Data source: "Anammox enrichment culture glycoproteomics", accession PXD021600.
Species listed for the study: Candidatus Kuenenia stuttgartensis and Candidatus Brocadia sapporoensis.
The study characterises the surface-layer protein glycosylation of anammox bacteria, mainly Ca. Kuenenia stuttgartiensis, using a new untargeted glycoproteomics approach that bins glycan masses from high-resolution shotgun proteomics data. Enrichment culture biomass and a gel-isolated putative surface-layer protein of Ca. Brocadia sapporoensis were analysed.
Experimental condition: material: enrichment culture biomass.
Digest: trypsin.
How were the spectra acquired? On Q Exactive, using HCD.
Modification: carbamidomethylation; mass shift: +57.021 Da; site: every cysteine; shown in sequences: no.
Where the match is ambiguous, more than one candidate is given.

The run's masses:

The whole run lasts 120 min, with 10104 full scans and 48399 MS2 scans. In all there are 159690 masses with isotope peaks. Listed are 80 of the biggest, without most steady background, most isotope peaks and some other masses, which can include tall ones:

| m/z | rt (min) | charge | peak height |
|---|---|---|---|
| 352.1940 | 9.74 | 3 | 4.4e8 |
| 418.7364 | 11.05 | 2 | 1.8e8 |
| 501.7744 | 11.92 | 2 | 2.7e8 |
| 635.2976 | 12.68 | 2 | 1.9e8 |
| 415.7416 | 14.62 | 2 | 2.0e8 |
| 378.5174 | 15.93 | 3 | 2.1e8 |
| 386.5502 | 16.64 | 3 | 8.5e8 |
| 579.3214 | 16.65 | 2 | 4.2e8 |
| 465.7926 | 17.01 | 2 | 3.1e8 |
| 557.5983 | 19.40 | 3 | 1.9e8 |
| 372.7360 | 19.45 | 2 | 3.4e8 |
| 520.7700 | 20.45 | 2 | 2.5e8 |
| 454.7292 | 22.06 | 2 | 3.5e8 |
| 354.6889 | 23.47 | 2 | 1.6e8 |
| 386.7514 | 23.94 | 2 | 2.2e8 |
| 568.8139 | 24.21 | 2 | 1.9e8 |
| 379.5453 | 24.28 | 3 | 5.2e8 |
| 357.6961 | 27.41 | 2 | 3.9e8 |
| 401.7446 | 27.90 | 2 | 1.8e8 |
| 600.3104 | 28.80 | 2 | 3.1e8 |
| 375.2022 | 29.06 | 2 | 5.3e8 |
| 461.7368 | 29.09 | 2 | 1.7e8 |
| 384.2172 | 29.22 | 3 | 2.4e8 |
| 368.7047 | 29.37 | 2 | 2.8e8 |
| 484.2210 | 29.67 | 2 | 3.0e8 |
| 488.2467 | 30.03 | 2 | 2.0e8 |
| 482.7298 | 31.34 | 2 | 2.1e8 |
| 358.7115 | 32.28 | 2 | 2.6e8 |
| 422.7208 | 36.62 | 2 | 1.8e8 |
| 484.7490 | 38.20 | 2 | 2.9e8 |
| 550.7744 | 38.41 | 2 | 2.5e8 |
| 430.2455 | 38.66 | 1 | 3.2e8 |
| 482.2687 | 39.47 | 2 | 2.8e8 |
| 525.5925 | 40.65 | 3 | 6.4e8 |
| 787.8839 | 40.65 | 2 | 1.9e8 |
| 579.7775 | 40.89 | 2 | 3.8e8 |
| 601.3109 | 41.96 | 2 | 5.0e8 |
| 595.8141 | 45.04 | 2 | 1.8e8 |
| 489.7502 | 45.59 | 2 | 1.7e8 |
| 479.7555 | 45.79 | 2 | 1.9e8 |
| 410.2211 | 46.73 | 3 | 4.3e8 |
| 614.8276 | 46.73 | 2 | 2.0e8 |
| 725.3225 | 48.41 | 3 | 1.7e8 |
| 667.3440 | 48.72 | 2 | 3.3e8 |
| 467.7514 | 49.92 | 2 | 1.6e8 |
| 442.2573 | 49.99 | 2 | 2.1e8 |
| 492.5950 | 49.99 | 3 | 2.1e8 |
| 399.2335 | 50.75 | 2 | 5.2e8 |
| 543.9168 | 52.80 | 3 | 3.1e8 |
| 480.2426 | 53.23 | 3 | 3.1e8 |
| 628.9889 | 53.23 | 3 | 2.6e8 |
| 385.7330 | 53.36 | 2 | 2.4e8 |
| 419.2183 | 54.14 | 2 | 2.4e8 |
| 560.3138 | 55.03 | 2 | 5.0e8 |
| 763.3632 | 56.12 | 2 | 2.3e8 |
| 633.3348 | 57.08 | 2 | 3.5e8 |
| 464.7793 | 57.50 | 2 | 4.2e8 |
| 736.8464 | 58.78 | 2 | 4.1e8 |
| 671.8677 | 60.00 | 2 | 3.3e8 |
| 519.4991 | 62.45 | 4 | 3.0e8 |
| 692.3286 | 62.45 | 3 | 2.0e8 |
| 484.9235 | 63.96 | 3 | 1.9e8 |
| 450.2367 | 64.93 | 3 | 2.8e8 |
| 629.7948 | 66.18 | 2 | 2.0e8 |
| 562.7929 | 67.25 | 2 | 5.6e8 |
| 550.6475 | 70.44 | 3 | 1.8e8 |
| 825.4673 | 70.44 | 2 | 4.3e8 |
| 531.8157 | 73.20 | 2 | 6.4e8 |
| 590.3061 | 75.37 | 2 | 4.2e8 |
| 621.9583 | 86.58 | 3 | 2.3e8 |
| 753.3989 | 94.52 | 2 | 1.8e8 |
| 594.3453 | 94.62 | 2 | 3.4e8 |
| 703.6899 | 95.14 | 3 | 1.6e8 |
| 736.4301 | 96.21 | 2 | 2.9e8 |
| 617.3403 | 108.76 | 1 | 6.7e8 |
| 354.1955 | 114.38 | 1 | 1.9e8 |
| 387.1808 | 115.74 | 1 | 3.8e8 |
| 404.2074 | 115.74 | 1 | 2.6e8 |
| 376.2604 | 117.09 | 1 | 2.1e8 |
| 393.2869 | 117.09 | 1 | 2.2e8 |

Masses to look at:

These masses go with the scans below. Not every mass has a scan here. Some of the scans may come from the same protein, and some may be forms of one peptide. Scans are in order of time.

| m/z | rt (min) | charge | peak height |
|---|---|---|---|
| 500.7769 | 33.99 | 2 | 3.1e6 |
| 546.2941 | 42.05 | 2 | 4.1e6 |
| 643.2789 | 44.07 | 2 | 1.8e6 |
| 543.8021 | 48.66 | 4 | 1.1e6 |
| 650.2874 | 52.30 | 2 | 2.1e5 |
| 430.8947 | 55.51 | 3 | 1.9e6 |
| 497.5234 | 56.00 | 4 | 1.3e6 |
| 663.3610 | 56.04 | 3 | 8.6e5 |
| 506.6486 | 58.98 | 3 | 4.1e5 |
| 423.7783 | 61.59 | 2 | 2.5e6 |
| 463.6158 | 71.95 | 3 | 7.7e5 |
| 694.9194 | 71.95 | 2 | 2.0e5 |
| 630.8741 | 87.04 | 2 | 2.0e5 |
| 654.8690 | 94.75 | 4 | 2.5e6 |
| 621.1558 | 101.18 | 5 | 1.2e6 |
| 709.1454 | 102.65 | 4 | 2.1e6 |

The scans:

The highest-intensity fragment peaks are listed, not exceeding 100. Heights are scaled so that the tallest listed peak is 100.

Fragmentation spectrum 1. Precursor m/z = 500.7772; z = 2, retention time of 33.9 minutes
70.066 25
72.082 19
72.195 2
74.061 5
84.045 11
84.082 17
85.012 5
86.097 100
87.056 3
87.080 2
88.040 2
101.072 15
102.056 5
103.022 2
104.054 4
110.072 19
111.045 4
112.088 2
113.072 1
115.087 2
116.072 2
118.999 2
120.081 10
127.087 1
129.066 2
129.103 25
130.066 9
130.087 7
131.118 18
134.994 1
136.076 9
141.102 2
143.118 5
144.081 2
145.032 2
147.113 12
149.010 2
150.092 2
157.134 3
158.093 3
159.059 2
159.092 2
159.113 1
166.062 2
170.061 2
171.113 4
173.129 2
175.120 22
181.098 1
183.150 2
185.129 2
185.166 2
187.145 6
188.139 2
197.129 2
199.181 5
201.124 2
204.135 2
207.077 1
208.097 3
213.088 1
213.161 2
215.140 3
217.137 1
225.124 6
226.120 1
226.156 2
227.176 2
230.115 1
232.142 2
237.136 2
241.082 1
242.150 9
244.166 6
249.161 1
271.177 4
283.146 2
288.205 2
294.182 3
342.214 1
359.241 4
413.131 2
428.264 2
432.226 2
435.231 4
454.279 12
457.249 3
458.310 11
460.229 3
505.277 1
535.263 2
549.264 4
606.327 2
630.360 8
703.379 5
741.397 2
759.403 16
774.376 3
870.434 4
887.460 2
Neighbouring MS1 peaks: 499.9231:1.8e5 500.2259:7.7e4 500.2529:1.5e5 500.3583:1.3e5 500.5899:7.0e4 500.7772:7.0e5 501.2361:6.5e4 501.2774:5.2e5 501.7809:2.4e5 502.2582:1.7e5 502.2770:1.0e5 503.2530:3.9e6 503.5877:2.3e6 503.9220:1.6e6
Fragment annotation: y1 +R 175.120, y2 +L 288.205, y3 +A 359.241, y4 +V 458.310, y6 +GD 630.360, y7 +E 759.403, y8 +Q 887.460, b2 +LQ 242.150, y1-NH3 158.093, y2-NH3 271.177, y3-NH3 342.214, y7-H2O 741.397, y8-NH3 870.434, y8-H2O^2 435.231, b2-NH3 225.124, V immonium 72.082, E-H2O immonium 84.045, L/I immonium 86.097, D immonium 88.040, Q immonium 101.072, E immonium 102.056, R-NH3 immonium 112.088
Match: LQEGDVALR
Reliability: very strong
Source protein: 2,3-bisphosphoglycerate-independent phosphoglycerate mutase 1 (apgM1, Q1Q1J1, Kuenenia stuttgartiensis)

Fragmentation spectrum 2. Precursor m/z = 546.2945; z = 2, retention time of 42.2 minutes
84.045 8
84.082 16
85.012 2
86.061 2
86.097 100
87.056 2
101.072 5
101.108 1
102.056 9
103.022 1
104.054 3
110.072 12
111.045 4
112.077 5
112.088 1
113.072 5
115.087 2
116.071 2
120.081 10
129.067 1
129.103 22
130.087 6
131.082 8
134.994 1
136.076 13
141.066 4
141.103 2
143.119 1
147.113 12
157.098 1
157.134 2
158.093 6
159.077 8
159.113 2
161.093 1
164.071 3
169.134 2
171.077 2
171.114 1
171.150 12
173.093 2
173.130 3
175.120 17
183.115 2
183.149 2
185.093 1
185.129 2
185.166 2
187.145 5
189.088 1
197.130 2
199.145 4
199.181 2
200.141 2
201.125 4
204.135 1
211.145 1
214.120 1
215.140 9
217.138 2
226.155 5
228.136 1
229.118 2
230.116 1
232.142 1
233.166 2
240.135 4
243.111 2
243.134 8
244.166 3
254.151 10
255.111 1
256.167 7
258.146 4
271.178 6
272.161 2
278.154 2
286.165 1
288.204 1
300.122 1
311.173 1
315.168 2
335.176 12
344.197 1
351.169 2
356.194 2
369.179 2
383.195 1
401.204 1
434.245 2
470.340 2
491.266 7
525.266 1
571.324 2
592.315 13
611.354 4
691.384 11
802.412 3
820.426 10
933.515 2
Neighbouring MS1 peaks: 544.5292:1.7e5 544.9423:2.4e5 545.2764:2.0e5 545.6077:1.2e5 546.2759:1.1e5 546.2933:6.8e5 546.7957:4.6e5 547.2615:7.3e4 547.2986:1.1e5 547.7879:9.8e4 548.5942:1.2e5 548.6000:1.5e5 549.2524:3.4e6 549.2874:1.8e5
Fragment annotation: y1 +K 147.113, y2 +M 278.154, y3 +G 335.176, y4 +V 434.245, y5 +G 491.266, y6 +T 592.315, y7 +V 691.384, y8 +E 820.426, y9 +I 933.515, b2 +GT 159.077, b3 +I 272.161, b4 +E 401.204, y1-H2O 129.103, y1-NH3 130.087, y8-H2O 802.412, b2-H2O 141.066, b3-H2O 254.151, b4-H2O 383.195, a2 131.082, a3 244.166, internal GV 157.098, internal VT-CO 173.130, internal VT-H2O 183.115, internal TI-CO 187.145, internal TI-H2O 197.130, internal VT 201.125, internal GVG 214.120, internal TI 215.140, internal EV 229.118, internal VTG-H2O 240.135, internal IE 243.134, internal VTG 258.146, internal TGVG 315.168, E-H2O immonium 84.045, K-NH3 immonium 84.082, L/I immonium 86.097, K immonium 101.108, E immonium 102.056, M immonium 104.054
Match: GTIEVTGVGMK
Reliability: very strong
Source protein: 2,3-bisphosphoglycerate-independent phosphoglycerate mutase 1 (apgM1, Q1Q1J1, Kuenenia stuttgartiensis)

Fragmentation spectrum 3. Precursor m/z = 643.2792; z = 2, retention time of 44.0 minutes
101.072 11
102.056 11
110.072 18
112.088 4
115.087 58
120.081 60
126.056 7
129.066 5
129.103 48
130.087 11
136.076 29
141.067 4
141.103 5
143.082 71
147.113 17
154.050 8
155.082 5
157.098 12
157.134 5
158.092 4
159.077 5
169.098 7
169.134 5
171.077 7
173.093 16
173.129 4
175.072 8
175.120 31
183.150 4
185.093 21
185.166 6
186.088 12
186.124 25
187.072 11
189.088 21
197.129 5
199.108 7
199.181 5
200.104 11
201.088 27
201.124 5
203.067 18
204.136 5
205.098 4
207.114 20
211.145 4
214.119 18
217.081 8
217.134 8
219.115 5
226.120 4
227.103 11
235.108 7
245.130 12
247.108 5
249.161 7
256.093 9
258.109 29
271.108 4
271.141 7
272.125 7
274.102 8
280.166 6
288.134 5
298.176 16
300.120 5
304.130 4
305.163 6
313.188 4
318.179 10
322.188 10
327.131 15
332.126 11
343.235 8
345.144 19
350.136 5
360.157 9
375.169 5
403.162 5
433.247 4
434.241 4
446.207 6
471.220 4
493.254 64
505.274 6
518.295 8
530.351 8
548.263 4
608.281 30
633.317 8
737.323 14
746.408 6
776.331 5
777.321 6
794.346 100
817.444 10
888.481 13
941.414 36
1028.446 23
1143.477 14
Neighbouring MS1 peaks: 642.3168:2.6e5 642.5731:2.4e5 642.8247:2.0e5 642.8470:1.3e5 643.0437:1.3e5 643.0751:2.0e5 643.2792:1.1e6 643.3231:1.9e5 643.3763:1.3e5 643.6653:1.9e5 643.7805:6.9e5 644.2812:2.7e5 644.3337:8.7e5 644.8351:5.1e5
Fragment annotation: y1 +R 175.120, y2 +F 322.188, y4 +GN 493.254, y5 +D 608.281, y6 +E 737.323, y7 +G 794.346, y8 +F 941.414, y9 +S 1028.446, y10 +D 1143.477, b2 +AA 143.082, b3 +D 258.109, b4 +S 345.144, y1-NH3 158.092, y2-NH3 305.163, y6-H2O^2 360.157, y7-H2O 776.331, y7-NH3 777.321, b4-H2O 327.131, a2 115.087, internal AD-CO 159.077, internal DS-CO 175.072, internal AD 187.072, internal DS 203.067, internal FG 205.098, internal SF-CO 207.114, internal SF 235.108, internal ADS-H2O 256.093, internal ADS 274.102, internal DSF-H2O 332.126, internal DSF 350.136, E immonium 102.056, R-NH3 immonium 112.088, F immonium 120.081
Match: AADSFGEDGNFR
Reliability: very strong
Source protein: 2,3-bisphosphoglycerate-independent phosphoglycerate mutase 1 (apgM1, Q1Q1J1, Kuenenia stuttgartiensis)

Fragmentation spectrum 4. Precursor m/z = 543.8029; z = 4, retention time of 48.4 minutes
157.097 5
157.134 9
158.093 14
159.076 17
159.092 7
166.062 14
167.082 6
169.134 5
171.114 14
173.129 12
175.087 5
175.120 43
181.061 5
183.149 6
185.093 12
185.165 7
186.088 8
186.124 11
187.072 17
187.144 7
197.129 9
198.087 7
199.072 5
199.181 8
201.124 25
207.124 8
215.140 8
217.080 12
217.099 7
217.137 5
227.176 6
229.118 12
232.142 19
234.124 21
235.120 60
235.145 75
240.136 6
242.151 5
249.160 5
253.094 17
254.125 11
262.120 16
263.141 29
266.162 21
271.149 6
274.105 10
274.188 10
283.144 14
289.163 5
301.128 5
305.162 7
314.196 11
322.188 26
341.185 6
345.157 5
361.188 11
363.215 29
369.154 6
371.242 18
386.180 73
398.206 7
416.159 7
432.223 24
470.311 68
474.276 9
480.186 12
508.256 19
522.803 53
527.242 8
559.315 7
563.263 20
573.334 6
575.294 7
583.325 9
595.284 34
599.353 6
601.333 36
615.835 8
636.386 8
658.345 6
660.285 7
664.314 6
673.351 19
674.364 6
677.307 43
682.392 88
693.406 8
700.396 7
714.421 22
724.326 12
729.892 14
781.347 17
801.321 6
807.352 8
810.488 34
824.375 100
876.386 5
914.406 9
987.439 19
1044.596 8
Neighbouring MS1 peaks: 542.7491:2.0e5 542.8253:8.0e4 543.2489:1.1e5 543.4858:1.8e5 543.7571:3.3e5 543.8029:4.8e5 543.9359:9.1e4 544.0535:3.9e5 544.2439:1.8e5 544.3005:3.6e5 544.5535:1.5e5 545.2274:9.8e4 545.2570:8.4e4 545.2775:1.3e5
Fragment annotation: y1 +R 175.120, y2 +V 274.188, y3 +P 371.242, y4 +V 470.311, y6 +PD 682.392, y7 +K 810.488, y8^2 +H 474.276, y9 +P 1044.596, y9^2 522.803, y11^2 +AD 615.835, y12^2 +D 673.351, y13^2 +I 729.892, b2 +GK 186.124, b7 601.333, b8 +I 714.421, y1-NH3 158.093, b7-H2O 583.325, a7 573.334, internal KPD 341.185, internal PHK 363.215, internal PHKPD 575.294, internal PHKPDV 674.364
Match: GKGLSSAIIDADPHKPDVPVR
Reliability: very strong
Source protein: 2,3-bisphosphoglycerate-independent phosphoglycerate mutase 1 (apgM1, Q1Q1J1, Kuenenia stuttgartiensis)
Likely interfering peptide: IGAYHDGEAYGGTTGESGEFR, 4+, precursor 544.24. Ions: b2 171.114, b3 242.151, y2 322.188, y4 508.256, y5 595.284, y6 724.326, y7 781.347, b9 914.406

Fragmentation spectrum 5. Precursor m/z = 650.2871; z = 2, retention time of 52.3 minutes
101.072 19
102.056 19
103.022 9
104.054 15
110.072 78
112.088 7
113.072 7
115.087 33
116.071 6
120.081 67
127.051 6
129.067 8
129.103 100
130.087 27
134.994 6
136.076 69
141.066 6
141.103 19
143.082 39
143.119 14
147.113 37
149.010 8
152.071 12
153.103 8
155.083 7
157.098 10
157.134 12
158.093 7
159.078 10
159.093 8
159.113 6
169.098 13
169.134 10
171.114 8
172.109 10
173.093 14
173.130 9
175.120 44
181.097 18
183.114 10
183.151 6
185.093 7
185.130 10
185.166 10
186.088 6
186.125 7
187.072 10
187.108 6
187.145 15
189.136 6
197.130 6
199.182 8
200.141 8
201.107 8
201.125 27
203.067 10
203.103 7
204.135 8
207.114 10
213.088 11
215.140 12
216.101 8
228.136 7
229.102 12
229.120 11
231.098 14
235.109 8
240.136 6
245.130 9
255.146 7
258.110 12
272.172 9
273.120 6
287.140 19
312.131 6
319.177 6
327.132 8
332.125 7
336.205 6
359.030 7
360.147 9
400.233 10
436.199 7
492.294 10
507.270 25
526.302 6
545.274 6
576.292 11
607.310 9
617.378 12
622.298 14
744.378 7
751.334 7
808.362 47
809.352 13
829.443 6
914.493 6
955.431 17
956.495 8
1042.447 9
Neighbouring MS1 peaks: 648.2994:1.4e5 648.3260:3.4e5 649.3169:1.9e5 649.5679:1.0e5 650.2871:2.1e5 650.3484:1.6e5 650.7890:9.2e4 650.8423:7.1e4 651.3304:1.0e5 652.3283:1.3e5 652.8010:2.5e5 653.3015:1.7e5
Against scan 3, the neutral mass is about 14.02 Da heavier. Recurring here: that scan's b2 and b3. Shifted by that mass: that scan's y1 to 189.136, y2 to 336.205, y4 to 507.270, y5 to 622.298, y6 to 751.334.
Fragment annotation: y1 +R(me) 189.136, y2 +F 336.205, y4 +GN 507.270, y5 +D 622.298, y6 +E 751.334, y7 +G 808.362, y8 +F 955.431, b2 +AA 143.082, b3 +D 258.110, y1-NH3 172.109, y2-NH3 319.177, b4-H2O 327.132, a2 115.087, E immonium 102.056, F immonium 120.081
Match: AADSFGEDGNFR(me)
Reliability: strong
Source protein: 2,3-bisphosphoglycerate-independent phosphoglycerate mutase 1 (apgM1, Q1Q1J1, Kuenenia stuttgartiensis)

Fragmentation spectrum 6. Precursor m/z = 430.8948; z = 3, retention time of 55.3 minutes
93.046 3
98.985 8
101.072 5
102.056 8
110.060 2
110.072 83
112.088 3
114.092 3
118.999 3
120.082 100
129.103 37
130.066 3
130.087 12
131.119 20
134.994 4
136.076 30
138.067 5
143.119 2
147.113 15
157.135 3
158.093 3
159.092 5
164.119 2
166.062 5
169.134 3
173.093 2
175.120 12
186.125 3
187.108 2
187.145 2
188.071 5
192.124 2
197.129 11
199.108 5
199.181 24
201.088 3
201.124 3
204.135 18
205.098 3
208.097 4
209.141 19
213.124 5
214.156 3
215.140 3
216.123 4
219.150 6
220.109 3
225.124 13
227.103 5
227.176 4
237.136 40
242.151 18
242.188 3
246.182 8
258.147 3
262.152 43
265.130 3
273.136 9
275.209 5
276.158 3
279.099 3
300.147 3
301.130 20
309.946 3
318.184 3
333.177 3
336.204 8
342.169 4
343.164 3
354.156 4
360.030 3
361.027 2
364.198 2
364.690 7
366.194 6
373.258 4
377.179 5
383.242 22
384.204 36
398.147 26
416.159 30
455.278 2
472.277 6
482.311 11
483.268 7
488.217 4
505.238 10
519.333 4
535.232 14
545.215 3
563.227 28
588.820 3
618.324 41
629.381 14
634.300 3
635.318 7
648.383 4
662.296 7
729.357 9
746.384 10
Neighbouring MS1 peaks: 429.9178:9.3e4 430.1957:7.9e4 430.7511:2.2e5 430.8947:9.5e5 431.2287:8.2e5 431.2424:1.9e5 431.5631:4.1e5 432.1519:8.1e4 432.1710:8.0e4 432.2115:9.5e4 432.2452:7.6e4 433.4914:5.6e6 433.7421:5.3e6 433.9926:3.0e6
Fragment annotation: y1 +K 147.113, y2 +V 246.182, y3 +H 383.242, y3^2 192.124, y4 +V 482.311, y5 +F 629.381, b2 +HY 301.130, b3 +D 416.159, b4 +F 563.227, b5 +V 662.296, y1-H2O 129.103, y1-NH3 130.087, b3-H2O 398.147, b4-H2O 545.215, a2 273.136, a4 535.232, a5 634.300, internal VHV 336.204, internal FVH 384.204, H immonium 110.072, F immonium 120.082, Y immonium 136.076
Match: HYDFVFVHVK
Reliability: very strong
Source protein: 2,3-bisphosphoglycerate-independent phosphoglycerate mutase 1 (apgM1, Q1Q1J1, Kuenenia stuttgartiensis)

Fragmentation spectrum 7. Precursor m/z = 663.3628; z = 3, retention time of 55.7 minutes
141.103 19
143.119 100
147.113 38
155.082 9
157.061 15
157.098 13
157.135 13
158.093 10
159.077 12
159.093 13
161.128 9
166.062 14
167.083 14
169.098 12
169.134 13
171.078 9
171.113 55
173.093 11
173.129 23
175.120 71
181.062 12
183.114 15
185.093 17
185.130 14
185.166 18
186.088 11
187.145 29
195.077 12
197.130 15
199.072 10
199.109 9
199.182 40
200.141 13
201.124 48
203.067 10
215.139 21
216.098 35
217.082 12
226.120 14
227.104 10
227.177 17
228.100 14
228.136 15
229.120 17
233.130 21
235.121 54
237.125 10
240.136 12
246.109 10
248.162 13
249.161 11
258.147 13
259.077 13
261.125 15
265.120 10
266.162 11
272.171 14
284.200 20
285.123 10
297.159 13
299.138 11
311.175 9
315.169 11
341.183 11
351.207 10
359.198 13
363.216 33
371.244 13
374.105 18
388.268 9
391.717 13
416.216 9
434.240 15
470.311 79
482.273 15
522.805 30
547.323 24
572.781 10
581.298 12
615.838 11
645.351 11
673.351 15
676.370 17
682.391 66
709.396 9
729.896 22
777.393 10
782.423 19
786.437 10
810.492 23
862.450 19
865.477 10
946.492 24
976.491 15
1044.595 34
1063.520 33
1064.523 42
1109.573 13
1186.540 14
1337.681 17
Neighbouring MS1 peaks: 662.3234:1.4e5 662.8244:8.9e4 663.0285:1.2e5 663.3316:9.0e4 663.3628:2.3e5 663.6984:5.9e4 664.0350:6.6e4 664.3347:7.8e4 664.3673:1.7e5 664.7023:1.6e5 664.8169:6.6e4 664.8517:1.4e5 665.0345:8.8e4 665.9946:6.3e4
Fragment annotation: y1 +R 175.120, y3 +PV 371.244, y4 +V 470.311, y6 +PD 682.391, y7 +K 810.492, y9 +PH 1044.595, y9^2 522.805, y11^2 +AD 615.838, y12^2 +D 673.351, y13^2 +I 729.896, y14^2 +I 786.437, y16^2 +SA 865.477, b2 +GL 171.113, b3 +S 258.147, b5 +SA 416.216, y1-NH3 158.093, b3-H2O 240.136, a2 143.119, internal SSA-H2O 228.100, internal SSA 246.109, internal KPD 341.183, internal LSSA 359.198, internal PHK 363.216
Match: GLSSAIIDADPHKPDVPVR via the M+1 peak
Reliability: very strong
Source protein: 2,3-bisphosphoglycerate-independent phosphoglycerate mutase 1 (apgM1, Q1Q1J1, Kuenenia stuttgartiensis)

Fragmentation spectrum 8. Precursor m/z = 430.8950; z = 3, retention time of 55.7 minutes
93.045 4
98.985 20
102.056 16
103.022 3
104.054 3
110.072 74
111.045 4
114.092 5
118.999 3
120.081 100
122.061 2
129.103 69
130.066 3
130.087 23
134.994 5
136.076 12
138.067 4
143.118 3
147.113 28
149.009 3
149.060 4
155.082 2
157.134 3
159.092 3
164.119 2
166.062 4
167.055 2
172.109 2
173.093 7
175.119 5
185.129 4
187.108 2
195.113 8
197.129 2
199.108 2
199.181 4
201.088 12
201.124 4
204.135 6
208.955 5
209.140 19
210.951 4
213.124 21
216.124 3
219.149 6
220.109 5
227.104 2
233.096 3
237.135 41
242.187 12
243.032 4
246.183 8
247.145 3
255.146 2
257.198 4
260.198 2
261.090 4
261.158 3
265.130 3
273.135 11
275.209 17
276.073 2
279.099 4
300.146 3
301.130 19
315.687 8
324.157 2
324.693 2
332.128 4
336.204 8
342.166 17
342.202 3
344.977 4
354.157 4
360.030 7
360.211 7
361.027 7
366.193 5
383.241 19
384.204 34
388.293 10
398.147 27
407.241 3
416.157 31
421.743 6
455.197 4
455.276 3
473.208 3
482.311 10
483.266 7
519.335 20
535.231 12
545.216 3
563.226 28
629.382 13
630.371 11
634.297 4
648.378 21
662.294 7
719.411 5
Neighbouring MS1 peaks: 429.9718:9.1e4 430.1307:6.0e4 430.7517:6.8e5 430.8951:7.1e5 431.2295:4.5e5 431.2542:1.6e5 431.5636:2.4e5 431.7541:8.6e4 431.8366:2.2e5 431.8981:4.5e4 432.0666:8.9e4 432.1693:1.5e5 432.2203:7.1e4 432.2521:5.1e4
Same precursor as scan 6 and at about the same time. Shared peaks include scan 6's b3, b4, b5, y1, y2, y3, y4 and y5.
Fragment annotation: y1 +K 147.113, y2 +V 246.183, y3 +H 383.241, y4 +V 482.311, y5 +F 629.382, b2 +HY 301.130, b3 +D 416.157, b4 +F 563.226, b5 +V 662.294, y1-H2O 129.103, y1-NH3 130.087, b3-H2O 398.147, b4-H2O 545.216, a2 273.135, a4 535.231, a5 634.297, internal VHV 336.204, internal FVH 384.204, H immonium 110.072, F immonium 120.081, Y immonium 136.076
Match: HYDFVFVHVK
Reliability: very strong
Source protein: 2,3-bisphosphoglycerate-independent phosphoglycerate mutase 1 (apgM1, Q1Q1J1, Kuenenia stuttgartiensis)

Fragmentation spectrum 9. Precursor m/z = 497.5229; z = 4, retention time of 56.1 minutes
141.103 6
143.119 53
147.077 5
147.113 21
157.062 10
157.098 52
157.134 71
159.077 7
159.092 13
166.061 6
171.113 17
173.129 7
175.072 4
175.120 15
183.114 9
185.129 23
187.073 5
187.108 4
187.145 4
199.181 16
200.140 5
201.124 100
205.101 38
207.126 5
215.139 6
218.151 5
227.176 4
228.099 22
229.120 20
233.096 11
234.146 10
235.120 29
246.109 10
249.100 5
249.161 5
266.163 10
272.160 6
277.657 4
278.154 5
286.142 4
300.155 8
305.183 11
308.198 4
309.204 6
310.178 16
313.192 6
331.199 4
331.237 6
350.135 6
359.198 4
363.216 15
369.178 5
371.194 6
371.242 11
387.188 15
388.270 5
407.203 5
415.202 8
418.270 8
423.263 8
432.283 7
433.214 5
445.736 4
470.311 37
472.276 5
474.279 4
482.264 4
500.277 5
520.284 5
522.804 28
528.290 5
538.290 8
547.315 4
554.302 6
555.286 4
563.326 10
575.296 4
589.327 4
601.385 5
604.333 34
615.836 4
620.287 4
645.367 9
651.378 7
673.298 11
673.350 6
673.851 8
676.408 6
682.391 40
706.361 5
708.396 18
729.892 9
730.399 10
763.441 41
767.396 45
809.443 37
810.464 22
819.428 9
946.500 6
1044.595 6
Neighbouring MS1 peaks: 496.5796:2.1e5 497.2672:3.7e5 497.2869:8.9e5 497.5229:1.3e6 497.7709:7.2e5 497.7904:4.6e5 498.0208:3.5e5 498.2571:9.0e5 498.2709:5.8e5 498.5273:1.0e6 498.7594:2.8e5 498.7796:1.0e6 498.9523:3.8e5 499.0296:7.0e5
Against scan 4, this peptide measures about 185.12 Da lighter. Shared peaks include scan 4's y4, y6, y8^2, y9, y9^2, y11^2, y12^2 and y13^2.
Fragment annotation: y1 +R 175.120, y3 +PV 371.242, y4 +V 470.311, y6 +PD 682.391, y8^2 +HK 474.279, y9 +P 1044.595, y9^2 522.804, y11^2 +AD 615.836, y12^2 +D 673.350, y13^2 +I 729.892, b2 +GL 171.113, a2 143.119, y12^2 M+1 673.851, y13^2 M+1 730.399
Match: GLSSAIIDADPHKPDVPVR
Reliability: very strong
Source protein: 2,3-bisphosphoglycerate-independent phosphoglycerate mutase 1 (apgM1, Q1Q1J1, Kuenenia stuttgartiensis)
Likely interfering peptide: ALTGLDIYK, 2+, precursor 497.29. Ions: y1 147.113, b2 185.129, y2 310.178, y3 423.263, y4 538.290, y5 651.378, y6 708.396, y7 809.443

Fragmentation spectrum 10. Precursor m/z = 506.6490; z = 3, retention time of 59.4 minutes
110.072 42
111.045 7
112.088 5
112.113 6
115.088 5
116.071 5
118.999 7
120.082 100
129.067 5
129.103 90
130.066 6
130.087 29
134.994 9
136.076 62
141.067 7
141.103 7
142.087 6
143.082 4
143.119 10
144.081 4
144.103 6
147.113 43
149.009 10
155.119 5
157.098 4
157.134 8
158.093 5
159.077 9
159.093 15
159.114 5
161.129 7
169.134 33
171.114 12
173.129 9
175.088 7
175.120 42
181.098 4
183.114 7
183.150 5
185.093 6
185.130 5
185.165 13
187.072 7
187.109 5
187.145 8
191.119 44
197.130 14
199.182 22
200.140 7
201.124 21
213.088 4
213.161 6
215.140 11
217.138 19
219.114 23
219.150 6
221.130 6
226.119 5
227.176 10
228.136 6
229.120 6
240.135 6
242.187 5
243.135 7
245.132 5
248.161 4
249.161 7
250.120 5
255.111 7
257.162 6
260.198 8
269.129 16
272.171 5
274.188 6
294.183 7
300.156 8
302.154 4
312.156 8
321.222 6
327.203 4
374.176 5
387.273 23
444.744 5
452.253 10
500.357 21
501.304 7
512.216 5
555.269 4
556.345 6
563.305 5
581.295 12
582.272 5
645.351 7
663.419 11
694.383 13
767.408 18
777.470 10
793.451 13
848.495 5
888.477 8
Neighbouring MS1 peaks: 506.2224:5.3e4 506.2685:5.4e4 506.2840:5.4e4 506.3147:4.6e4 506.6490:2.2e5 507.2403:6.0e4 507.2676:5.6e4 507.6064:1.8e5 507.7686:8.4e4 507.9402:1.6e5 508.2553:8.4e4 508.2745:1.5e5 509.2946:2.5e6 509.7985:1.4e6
Fragment annotation: y1 +R 175.120, y2 +V 274.188, y3 +L 387.273, y4 +L 500.357, y5 +Y 663.419, y6 +N 777.470, y7 +A 848.495, b2^2 +KK 129.103, b5 +GEL 556.345, y1-NH3 158.093, y2-NH3 257.162, internal GEL 300.156, R-NH3 immonium 112.088, Y immonium 136.076
Match: KKGELLANYLLVR via the M+1 peak
Reliability: very strong
Source protein: 2,3-bisphosphoglycerate-independent phosphoglycerate mutase 1 (apgM1, Q1Q1J1, Kuenenia stuttgartiensis)

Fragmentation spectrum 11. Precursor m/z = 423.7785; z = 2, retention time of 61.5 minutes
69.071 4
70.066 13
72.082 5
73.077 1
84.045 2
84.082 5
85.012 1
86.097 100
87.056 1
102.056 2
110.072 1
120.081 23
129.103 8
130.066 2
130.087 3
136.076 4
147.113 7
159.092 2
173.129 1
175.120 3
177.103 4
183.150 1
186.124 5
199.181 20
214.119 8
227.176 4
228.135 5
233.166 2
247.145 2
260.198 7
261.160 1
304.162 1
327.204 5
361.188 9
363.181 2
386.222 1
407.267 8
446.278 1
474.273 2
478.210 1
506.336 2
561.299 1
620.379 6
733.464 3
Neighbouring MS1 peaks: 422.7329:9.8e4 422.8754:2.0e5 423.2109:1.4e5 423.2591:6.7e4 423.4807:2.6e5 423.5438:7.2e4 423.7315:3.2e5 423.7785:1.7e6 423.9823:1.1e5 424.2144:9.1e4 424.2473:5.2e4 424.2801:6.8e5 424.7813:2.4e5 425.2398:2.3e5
Fragment annotation: y1 +K 147.113, y2 +L 260.198, y3 +F 407.267, y4 +V 506.336, y5 +N 620.379, y6 +L 733.464, b2 +IL 227.176, y1-H2O 129.103, y1-NH3 130.087, a2 199.181, internal NV-CO 186.124, internal NV 214.119, internal LN 228.135, internal FL-CO 233.166, internal VF 247.145, internal FL 261.160, internal LNV 327.204, internal NVF 361.188, internal LNVF 474.273, V immonium 72.082, K-NH3 immonium 84.082, L/I immonium 86.097, N immonium 87.056, F immonium 120.081
Match: ILNVFLK
Reliability: very strong
Source protein: 2,3-bisphosphoglycerate-independent phosphoglycerate mutase 1 (apgM1, Q1Q1J1, Kuenenia stuttgartiensis)

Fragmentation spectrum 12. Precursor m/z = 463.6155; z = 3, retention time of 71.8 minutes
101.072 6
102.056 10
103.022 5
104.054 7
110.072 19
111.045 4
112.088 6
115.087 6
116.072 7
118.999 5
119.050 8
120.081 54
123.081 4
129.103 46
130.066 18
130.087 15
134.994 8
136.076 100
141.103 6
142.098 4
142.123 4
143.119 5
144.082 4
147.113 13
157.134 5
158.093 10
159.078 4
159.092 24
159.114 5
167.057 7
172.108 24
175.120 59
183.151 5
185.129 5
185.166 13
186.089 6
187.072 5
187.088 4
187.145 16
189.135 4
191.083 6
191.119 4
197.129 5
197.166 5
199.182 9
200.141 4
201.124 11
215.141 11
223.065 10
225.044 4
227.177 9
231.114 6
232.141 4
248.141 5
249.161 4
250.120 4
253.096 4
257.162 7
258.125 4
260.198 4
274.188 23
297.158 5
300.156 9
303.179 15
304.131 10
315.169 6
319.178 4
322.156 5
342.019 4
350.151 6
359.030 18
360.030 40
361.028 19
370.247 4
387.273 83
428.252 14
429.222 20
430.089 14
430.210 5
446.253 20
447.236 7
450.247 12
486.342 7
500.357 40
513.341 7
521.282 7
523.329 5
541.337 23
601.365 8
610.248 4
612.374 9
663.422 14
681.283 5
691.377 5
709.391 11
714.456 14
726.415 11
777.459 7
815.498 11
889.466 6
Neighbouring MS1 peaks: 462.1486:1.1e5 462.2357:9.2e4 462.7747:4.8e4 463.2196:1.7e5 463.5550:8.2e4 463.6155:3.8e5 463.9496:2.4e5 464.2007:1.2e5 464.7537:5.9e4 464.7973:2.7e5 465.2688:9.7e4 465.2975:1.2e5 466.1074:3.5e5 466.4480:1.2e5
Fragment annotation: y1 +R 175.120, y2 +V 274.188, y3 +L 387.273, y4 +L 500.357, y5 +Y 663.422, y6 +N 777.459, b3 +KGE 315.169, b4 +L 428.252, b5 +L 541.337, b6 +A 612.374, b7 +N 726.415, y1-NH3 158.093, y2-NH3 257.162, y3-NH3 370.247, b3-H2O 297.158, b5-H2O 523.329, b7-NH3 709.391, a5 513.341, internal GEL 300.156, E immonium 102.056, R-NH3 immonium 112.088, Y immonium 136.076
Match: KGELLANYLLVR
Reliability: very strong
Source protein: 2,3-bisphosphoglycerate-independent phosphoglycerate mutase 1 (apgM1, Q1Q1J1, Kuenenia stuttgartiensis)

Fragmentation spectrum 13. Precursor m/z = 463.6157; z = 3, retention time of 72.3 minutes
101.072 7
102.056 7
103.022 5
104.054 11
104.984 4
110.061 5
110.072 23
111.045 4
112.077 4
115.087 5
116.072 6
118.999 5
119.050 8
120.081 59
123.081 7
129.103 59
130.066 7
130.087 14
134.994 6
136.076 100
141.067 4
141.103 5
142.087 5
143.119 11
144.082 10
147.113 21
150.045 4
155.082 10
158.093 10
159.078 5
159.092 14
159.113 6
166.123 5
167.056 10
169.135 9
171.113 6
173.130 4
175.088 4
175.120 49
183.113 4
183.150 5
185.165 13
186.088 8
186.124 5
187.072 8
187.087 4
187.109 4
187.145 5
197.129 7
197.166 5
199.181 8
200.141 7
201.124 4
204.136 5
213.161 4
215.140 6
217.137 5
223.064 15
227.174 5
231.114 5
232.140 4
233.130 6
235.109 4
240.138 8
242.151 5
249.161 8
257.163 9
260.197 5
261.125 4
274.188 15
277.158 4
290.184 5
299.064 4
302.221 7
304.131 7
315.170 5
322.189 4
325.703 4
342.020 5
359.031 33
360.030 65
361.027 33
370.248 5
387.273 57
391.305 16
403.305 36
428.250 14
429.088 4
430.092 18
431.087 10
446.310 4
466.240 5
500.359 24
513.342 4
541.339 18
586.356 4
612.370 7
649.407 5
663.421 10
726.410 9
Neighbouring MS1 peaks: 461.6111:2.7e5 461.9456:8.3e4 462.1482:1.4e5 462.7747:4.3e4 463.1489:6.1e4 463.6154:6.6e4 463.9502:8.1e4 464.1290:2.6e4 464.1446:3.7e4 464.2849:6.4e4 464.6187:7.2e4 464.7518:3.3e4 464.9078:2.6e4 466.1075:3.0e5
Same precursor as scan 12 and at about the same time. The peaks in common include scan 12's b5, b6, b7, y1, y2, y3, y4 and y5.
Fragment annotation: y1 +R 175.120, y2 +V 274.188, y3 +L 387.273, y4 +L 500.359, y5 +Y 663.421, b2 +KG 186.124, b3 +E 315.170, b4 +L 428.250, b5 +L 541.339, b6 +A 612.370, b7 +N 726.410, y1-NH3 158.093, y2-NH3 257.163, y3-NH3 370.248, a5 513.342, E immonium 102.056, Y immonium 136.076
Match: KGELLANYLLVR
Reliability: very strong
Source protein: 2,3-bisphosphoglycerate-independent phosphoglycerate mutase 1 (apgM1, Q1Q1J1, Kuenenia stuttgartiensis)

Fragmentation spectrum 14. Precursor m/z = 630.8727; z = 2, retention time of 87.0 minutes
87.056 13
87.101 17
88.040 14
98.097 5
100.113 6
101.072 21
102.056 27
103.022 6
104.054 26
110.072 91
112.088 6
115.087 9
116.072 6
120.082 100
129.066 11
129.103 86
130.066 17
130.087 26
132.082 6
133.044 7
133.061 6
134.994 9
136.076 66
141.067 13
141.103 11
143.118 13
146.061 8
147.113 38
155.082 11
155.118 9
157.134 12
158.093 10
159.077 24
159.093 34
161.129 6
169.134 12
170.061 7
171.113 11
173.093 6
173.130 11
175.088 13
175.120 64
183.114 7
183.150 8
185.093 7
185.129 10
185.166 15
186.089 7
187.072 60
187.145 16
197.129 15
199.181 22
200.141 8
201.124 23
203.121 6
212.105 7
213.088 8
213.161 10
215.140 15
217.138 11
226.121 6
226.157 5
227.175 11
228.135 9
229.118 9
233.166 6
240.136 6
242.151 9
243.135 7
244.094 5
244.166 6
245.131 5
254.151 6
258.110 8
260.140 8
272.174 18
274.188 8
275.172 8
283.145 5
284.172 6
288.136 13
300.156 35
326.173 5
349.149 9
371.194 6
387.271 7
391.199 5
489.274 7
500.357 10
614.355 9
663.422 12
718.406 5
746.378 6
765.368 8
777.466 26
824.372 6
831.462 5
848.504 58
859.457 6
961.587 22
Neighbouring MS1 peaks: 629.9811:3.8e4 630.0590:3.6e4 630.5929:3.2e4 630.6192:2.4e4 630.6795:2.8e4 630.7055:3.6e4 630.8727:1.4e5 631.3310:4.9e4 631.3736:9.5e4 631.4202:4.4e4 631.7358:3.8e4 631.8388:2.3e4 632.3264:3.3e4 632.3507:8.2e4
Against scan 12, this peptide measures about 128.09 Da lighter. Recurring here: scan 12's y1, y2, y3, y4, y5 and y6. Moved by the same mass: that scan's b3 to 187.072 (b2 here), b4 to 300.156 (b3 here).
Fragment annotation: y1 +R 175.120, y2 +V 274.188, y3 +L 387.271, y4 +L 500.357, y5 +Y 663.422, y6 +N 777.466, y7 +A 848.504, y8 +L 961.587, b2 +GE 187.072, b3 +L 300.156, y1-NH3 158.093, a2 159.077, internal ANY 349.149, internal NYL 391.199, N immonium 87.056, E immonium 102.056, R-NH3 immonium 112.088, Y immonium 136.076
Match: GELLANYLLVR
Reliability: very strong
Source protein: 2,3-bisphosphoglycerate-independent phosphoglycerate mutase 1 (apgM1, Q1Q1J1, Kuenenia stuttgartiensis)

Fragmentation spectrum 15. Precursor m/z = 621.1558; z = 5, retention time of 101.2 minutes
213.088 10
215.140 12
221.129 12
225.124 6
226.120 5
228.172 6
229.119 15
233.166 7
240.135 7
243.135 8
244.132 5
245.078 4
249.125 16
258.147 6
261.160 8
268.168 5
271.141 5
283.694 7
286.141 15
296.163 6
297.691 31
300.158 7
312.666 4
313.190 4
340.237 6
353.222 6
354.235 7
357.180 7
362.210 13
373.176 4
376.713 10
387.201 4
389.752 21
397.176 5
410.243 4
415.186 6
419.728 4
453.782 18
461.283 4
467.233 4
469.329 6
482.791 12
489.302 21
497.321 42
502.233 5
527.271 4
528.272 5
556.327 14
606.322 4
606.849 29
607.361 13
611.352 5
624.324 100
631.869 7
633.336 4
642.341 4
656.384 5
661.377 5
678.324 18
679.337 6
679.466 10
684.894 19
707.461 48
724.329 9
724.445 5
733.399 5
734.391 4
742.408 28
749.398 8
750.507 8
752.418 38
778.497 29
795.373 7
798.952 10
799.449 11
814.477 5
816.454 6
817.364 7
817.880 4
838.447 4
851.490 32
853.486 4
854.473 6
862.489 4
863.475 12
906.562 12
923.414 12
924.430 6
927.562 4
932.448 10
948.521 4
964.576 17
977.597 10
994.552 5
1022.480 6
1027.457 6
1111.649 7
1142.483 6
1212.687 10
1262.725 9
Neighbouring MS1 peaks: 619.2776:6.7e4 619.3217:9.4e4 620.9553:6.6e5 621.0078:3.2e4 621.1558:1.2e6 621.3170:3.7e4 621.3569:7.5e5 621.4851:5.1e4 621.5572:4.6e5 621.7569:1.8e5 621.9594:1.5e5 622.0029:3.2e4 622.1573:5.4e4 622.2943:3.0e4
Fragment annotation: y5 527.271, y6 +P 624.324, y6^2 312.666, y7 +K 752.418, y7^2 376.713, y8 +V 851.490, y9 +L 964.576, y9^2 482.791, y10 +F 1111.649, y10^2 556.327, y11 +T 1212.687, y11^2 606.849, y12^2 +V 656.384, y13^2 +G 684.894, y14^2 +D 742.408, y15^2 +I 798.952, y16^2 +E 863.475, y18^2 +GI 948.521, b5 497.321, b6^2 +P 297.691, b7 +L 707.461, b7^2 354.235, b8 +A 778.497, b8^2 389.752, b9 +Q 906.562, b9^2 453.782, b10 +A 977.597, b10^2 489.302, b13 +LDG 1262.725, b13^2 631.869, y14-H2O^2 733.399, y16-H2O^2 854.473, a5 469.329, a7 679.466, a8 750.507, internal IE-CO 215.140, internal TF-CO 221.129, internal IE-H2O 225.124, internal VK 228.172, internal LD 229.119, internal FL-CO 233.166, internal GVT-H2O 240.135, internal IE 243.135, internal TF 249.125, internal GVT 258.147, internal FL 261.160, internal VAP 268.168, internal AQA 271.141, internal LDG 286.141, internal ALD 300.158, internal LAQ 313.190, internal APLA 353.222, internal ALDG 357.180, internal TFL 362.210, internal DGVT 373.176, internal PLAQ 410.243, internal DGIE 415.186, y5 M+1 528.272, y15^2 M+1 799.449
Match: IRGVAPLAQALDGIEIDGVTFLVKPGTGHR via the M+1 peak
Reliability: very strong
Source protein: 2,3-bisphosphoglycerate-independent phosphoglycerate mutase 1 (apgM1, Q1Q1J1, Kuenenia stuttgartiensis)

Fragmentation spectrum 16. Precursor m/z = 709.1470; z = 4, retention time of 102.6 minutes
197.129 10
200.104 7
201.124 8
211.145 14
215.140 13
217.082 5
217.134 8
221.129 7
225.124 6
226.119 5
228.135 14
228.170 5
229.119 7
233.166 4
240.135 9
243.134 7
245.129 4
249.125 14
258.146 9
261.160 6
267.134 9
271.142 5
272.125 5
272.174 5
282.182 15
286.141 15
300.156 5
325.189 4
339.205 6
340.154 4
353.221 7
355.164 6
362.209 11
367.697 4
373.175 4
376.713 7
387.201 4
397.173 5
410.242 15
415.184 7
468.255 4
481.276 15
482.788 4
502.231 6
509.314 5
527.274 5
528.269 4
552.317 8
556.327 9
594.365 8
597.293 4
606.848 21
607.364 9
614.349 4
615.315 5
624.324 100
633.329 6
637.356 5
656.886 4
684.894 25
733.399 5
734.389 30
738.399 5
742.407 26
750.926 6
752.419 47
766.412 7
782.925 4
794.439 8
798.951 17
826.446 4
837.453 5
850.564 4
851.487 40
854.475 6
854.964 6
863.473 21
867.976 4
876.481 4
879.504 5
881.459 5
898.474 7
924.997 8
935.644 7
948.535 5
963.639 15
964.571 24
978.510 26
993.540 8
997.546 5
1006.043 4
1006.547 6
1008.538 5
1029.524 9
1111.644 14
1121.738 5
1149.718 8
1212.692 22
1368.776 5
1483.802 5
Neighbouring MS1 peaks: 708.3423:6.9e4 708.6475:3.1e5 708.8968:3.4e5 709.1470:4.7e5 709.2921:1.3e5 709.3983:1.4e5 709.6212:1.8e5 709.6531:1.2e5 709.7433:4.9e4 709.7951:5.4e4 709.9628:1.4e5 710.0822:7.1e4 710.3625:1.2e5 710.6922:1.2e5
Fragment annotation: y5 527.274, y6 +P 624.324, y7 +K 752.419, y7^2 376.713, y8 +V 851.487, y9 +L 964.571, y9^2 482.788, y10 +F 1111.644, y10^2 556.327, y11 +T 1212.692, y11^2 606.848, y13 +GV 1368.776, y13^2 684.894, y14 +D 1483.802, y14^2 742.407, y15^2 +I 798.951, y16^2 +E 863.473, y19^2 +DGI 1006.043, b3 +GVA 228.135, b4 +P 325.189, b6 +LA 509.314, b11 993.540, y14-H2O^2 733.399, y16-H2O^2 854.475, y16-NH3^2 854.964, internal AQ 200.104, internal VT 201.124, internal PL 211.145, internal IE-CO 215.140, internal TF-CO 221.129, internal IE-H2O 225.124, internal VK 228.170, internal LD 229.119, internal FL-CO 233.166, internal GVT-H2O 240.135, internal IE 243.134, internal TF 249.125, internal GVT 258.146, internal FL 261.160, internal AQA 271.142, internal DGV 272.125, internal APL 282.182, internal LDG 286.141, internal ALD 300.156, internal APLA 353.221, internal TFL 362.209, internal DGVT 373.175, internal PLAQ 410.242, internal DGIE 415.184, internal PLAQA 481.276, internal PLAQAL 594.365, y19^2 M+1 1006.547
Match: GVAPLAQALDGIEIDGVTFLVKPGTGHR via the M+2 peak
Reliability: very strong
Source protein: 2,3-bisphosphoglycerate-independent phosphoglycerate mutase 1 (apgM1, Q1Q1J1, Kuenenia stuttgartiensis)

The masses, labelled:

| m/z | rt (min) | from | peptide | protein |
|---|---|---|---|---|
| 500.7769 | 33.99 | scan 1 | LQEGDVALR | apgM1 |
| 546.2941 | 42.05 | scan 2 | GTIEVTGVGMK | apgM1 |
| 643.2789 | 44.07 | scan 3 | AADSFGEDGNFR | apgM1 |
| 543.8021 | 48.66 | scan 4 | GKGLSSAIIDADPHKPDVPVR | apgM1 |
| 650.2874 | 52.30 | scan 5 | AADSFGEDGNFR(me) | apgM1 |
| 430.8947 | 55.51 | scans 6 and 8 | HYDFVFVHVK | apgM1 |
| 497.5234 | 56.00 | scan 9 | GLSSAIIDADPHKPDVPVR | apgM1 |
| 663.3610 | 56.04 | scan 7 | GLSSAIIDADPHKPDVPVR via the M+1 peak | apgM1 |
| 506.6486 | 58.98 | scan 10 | KKGELLANYLLVR via the M+1 peak | apgM1 |
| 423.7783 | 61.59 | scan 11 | ILNVFLK | apgM1 |
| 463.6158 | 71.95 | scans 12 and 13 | KGELLANYLLVR | apgM1 |
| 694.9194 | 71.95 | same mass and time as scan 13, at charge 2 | KGELLANYLLVR | apgM1 |
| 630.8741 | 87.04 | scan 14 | GELLANYLLVR | apgM1 |
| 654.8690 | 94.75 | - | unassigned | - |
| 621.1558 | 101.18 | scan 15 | IRGVAPLAQALDGIEIDGVTFLVKPGTGHR via the M+1 peak | apgM1 |
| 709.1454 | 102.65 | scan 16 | GVAPLAQALDGIEIDGVTFLVKPGTGHR via the M+2 peak | apgM1 |

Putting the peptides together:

- Scans 1, 2, 3, 4, 5, 6, 7, 8, 9, 10, 11, 12, 13, 14, 15 and 16: 12 peptides of 2,3-bisphosphoglycerate-independent phosphoglycerate mutase 1 (apgM1, Q1Q1J1, Kuenenia stuttgartiensis). These scans cover residues 78-97, 117-146, 153-173, 190-196, 213-225 and 291-312 of its 408 residues.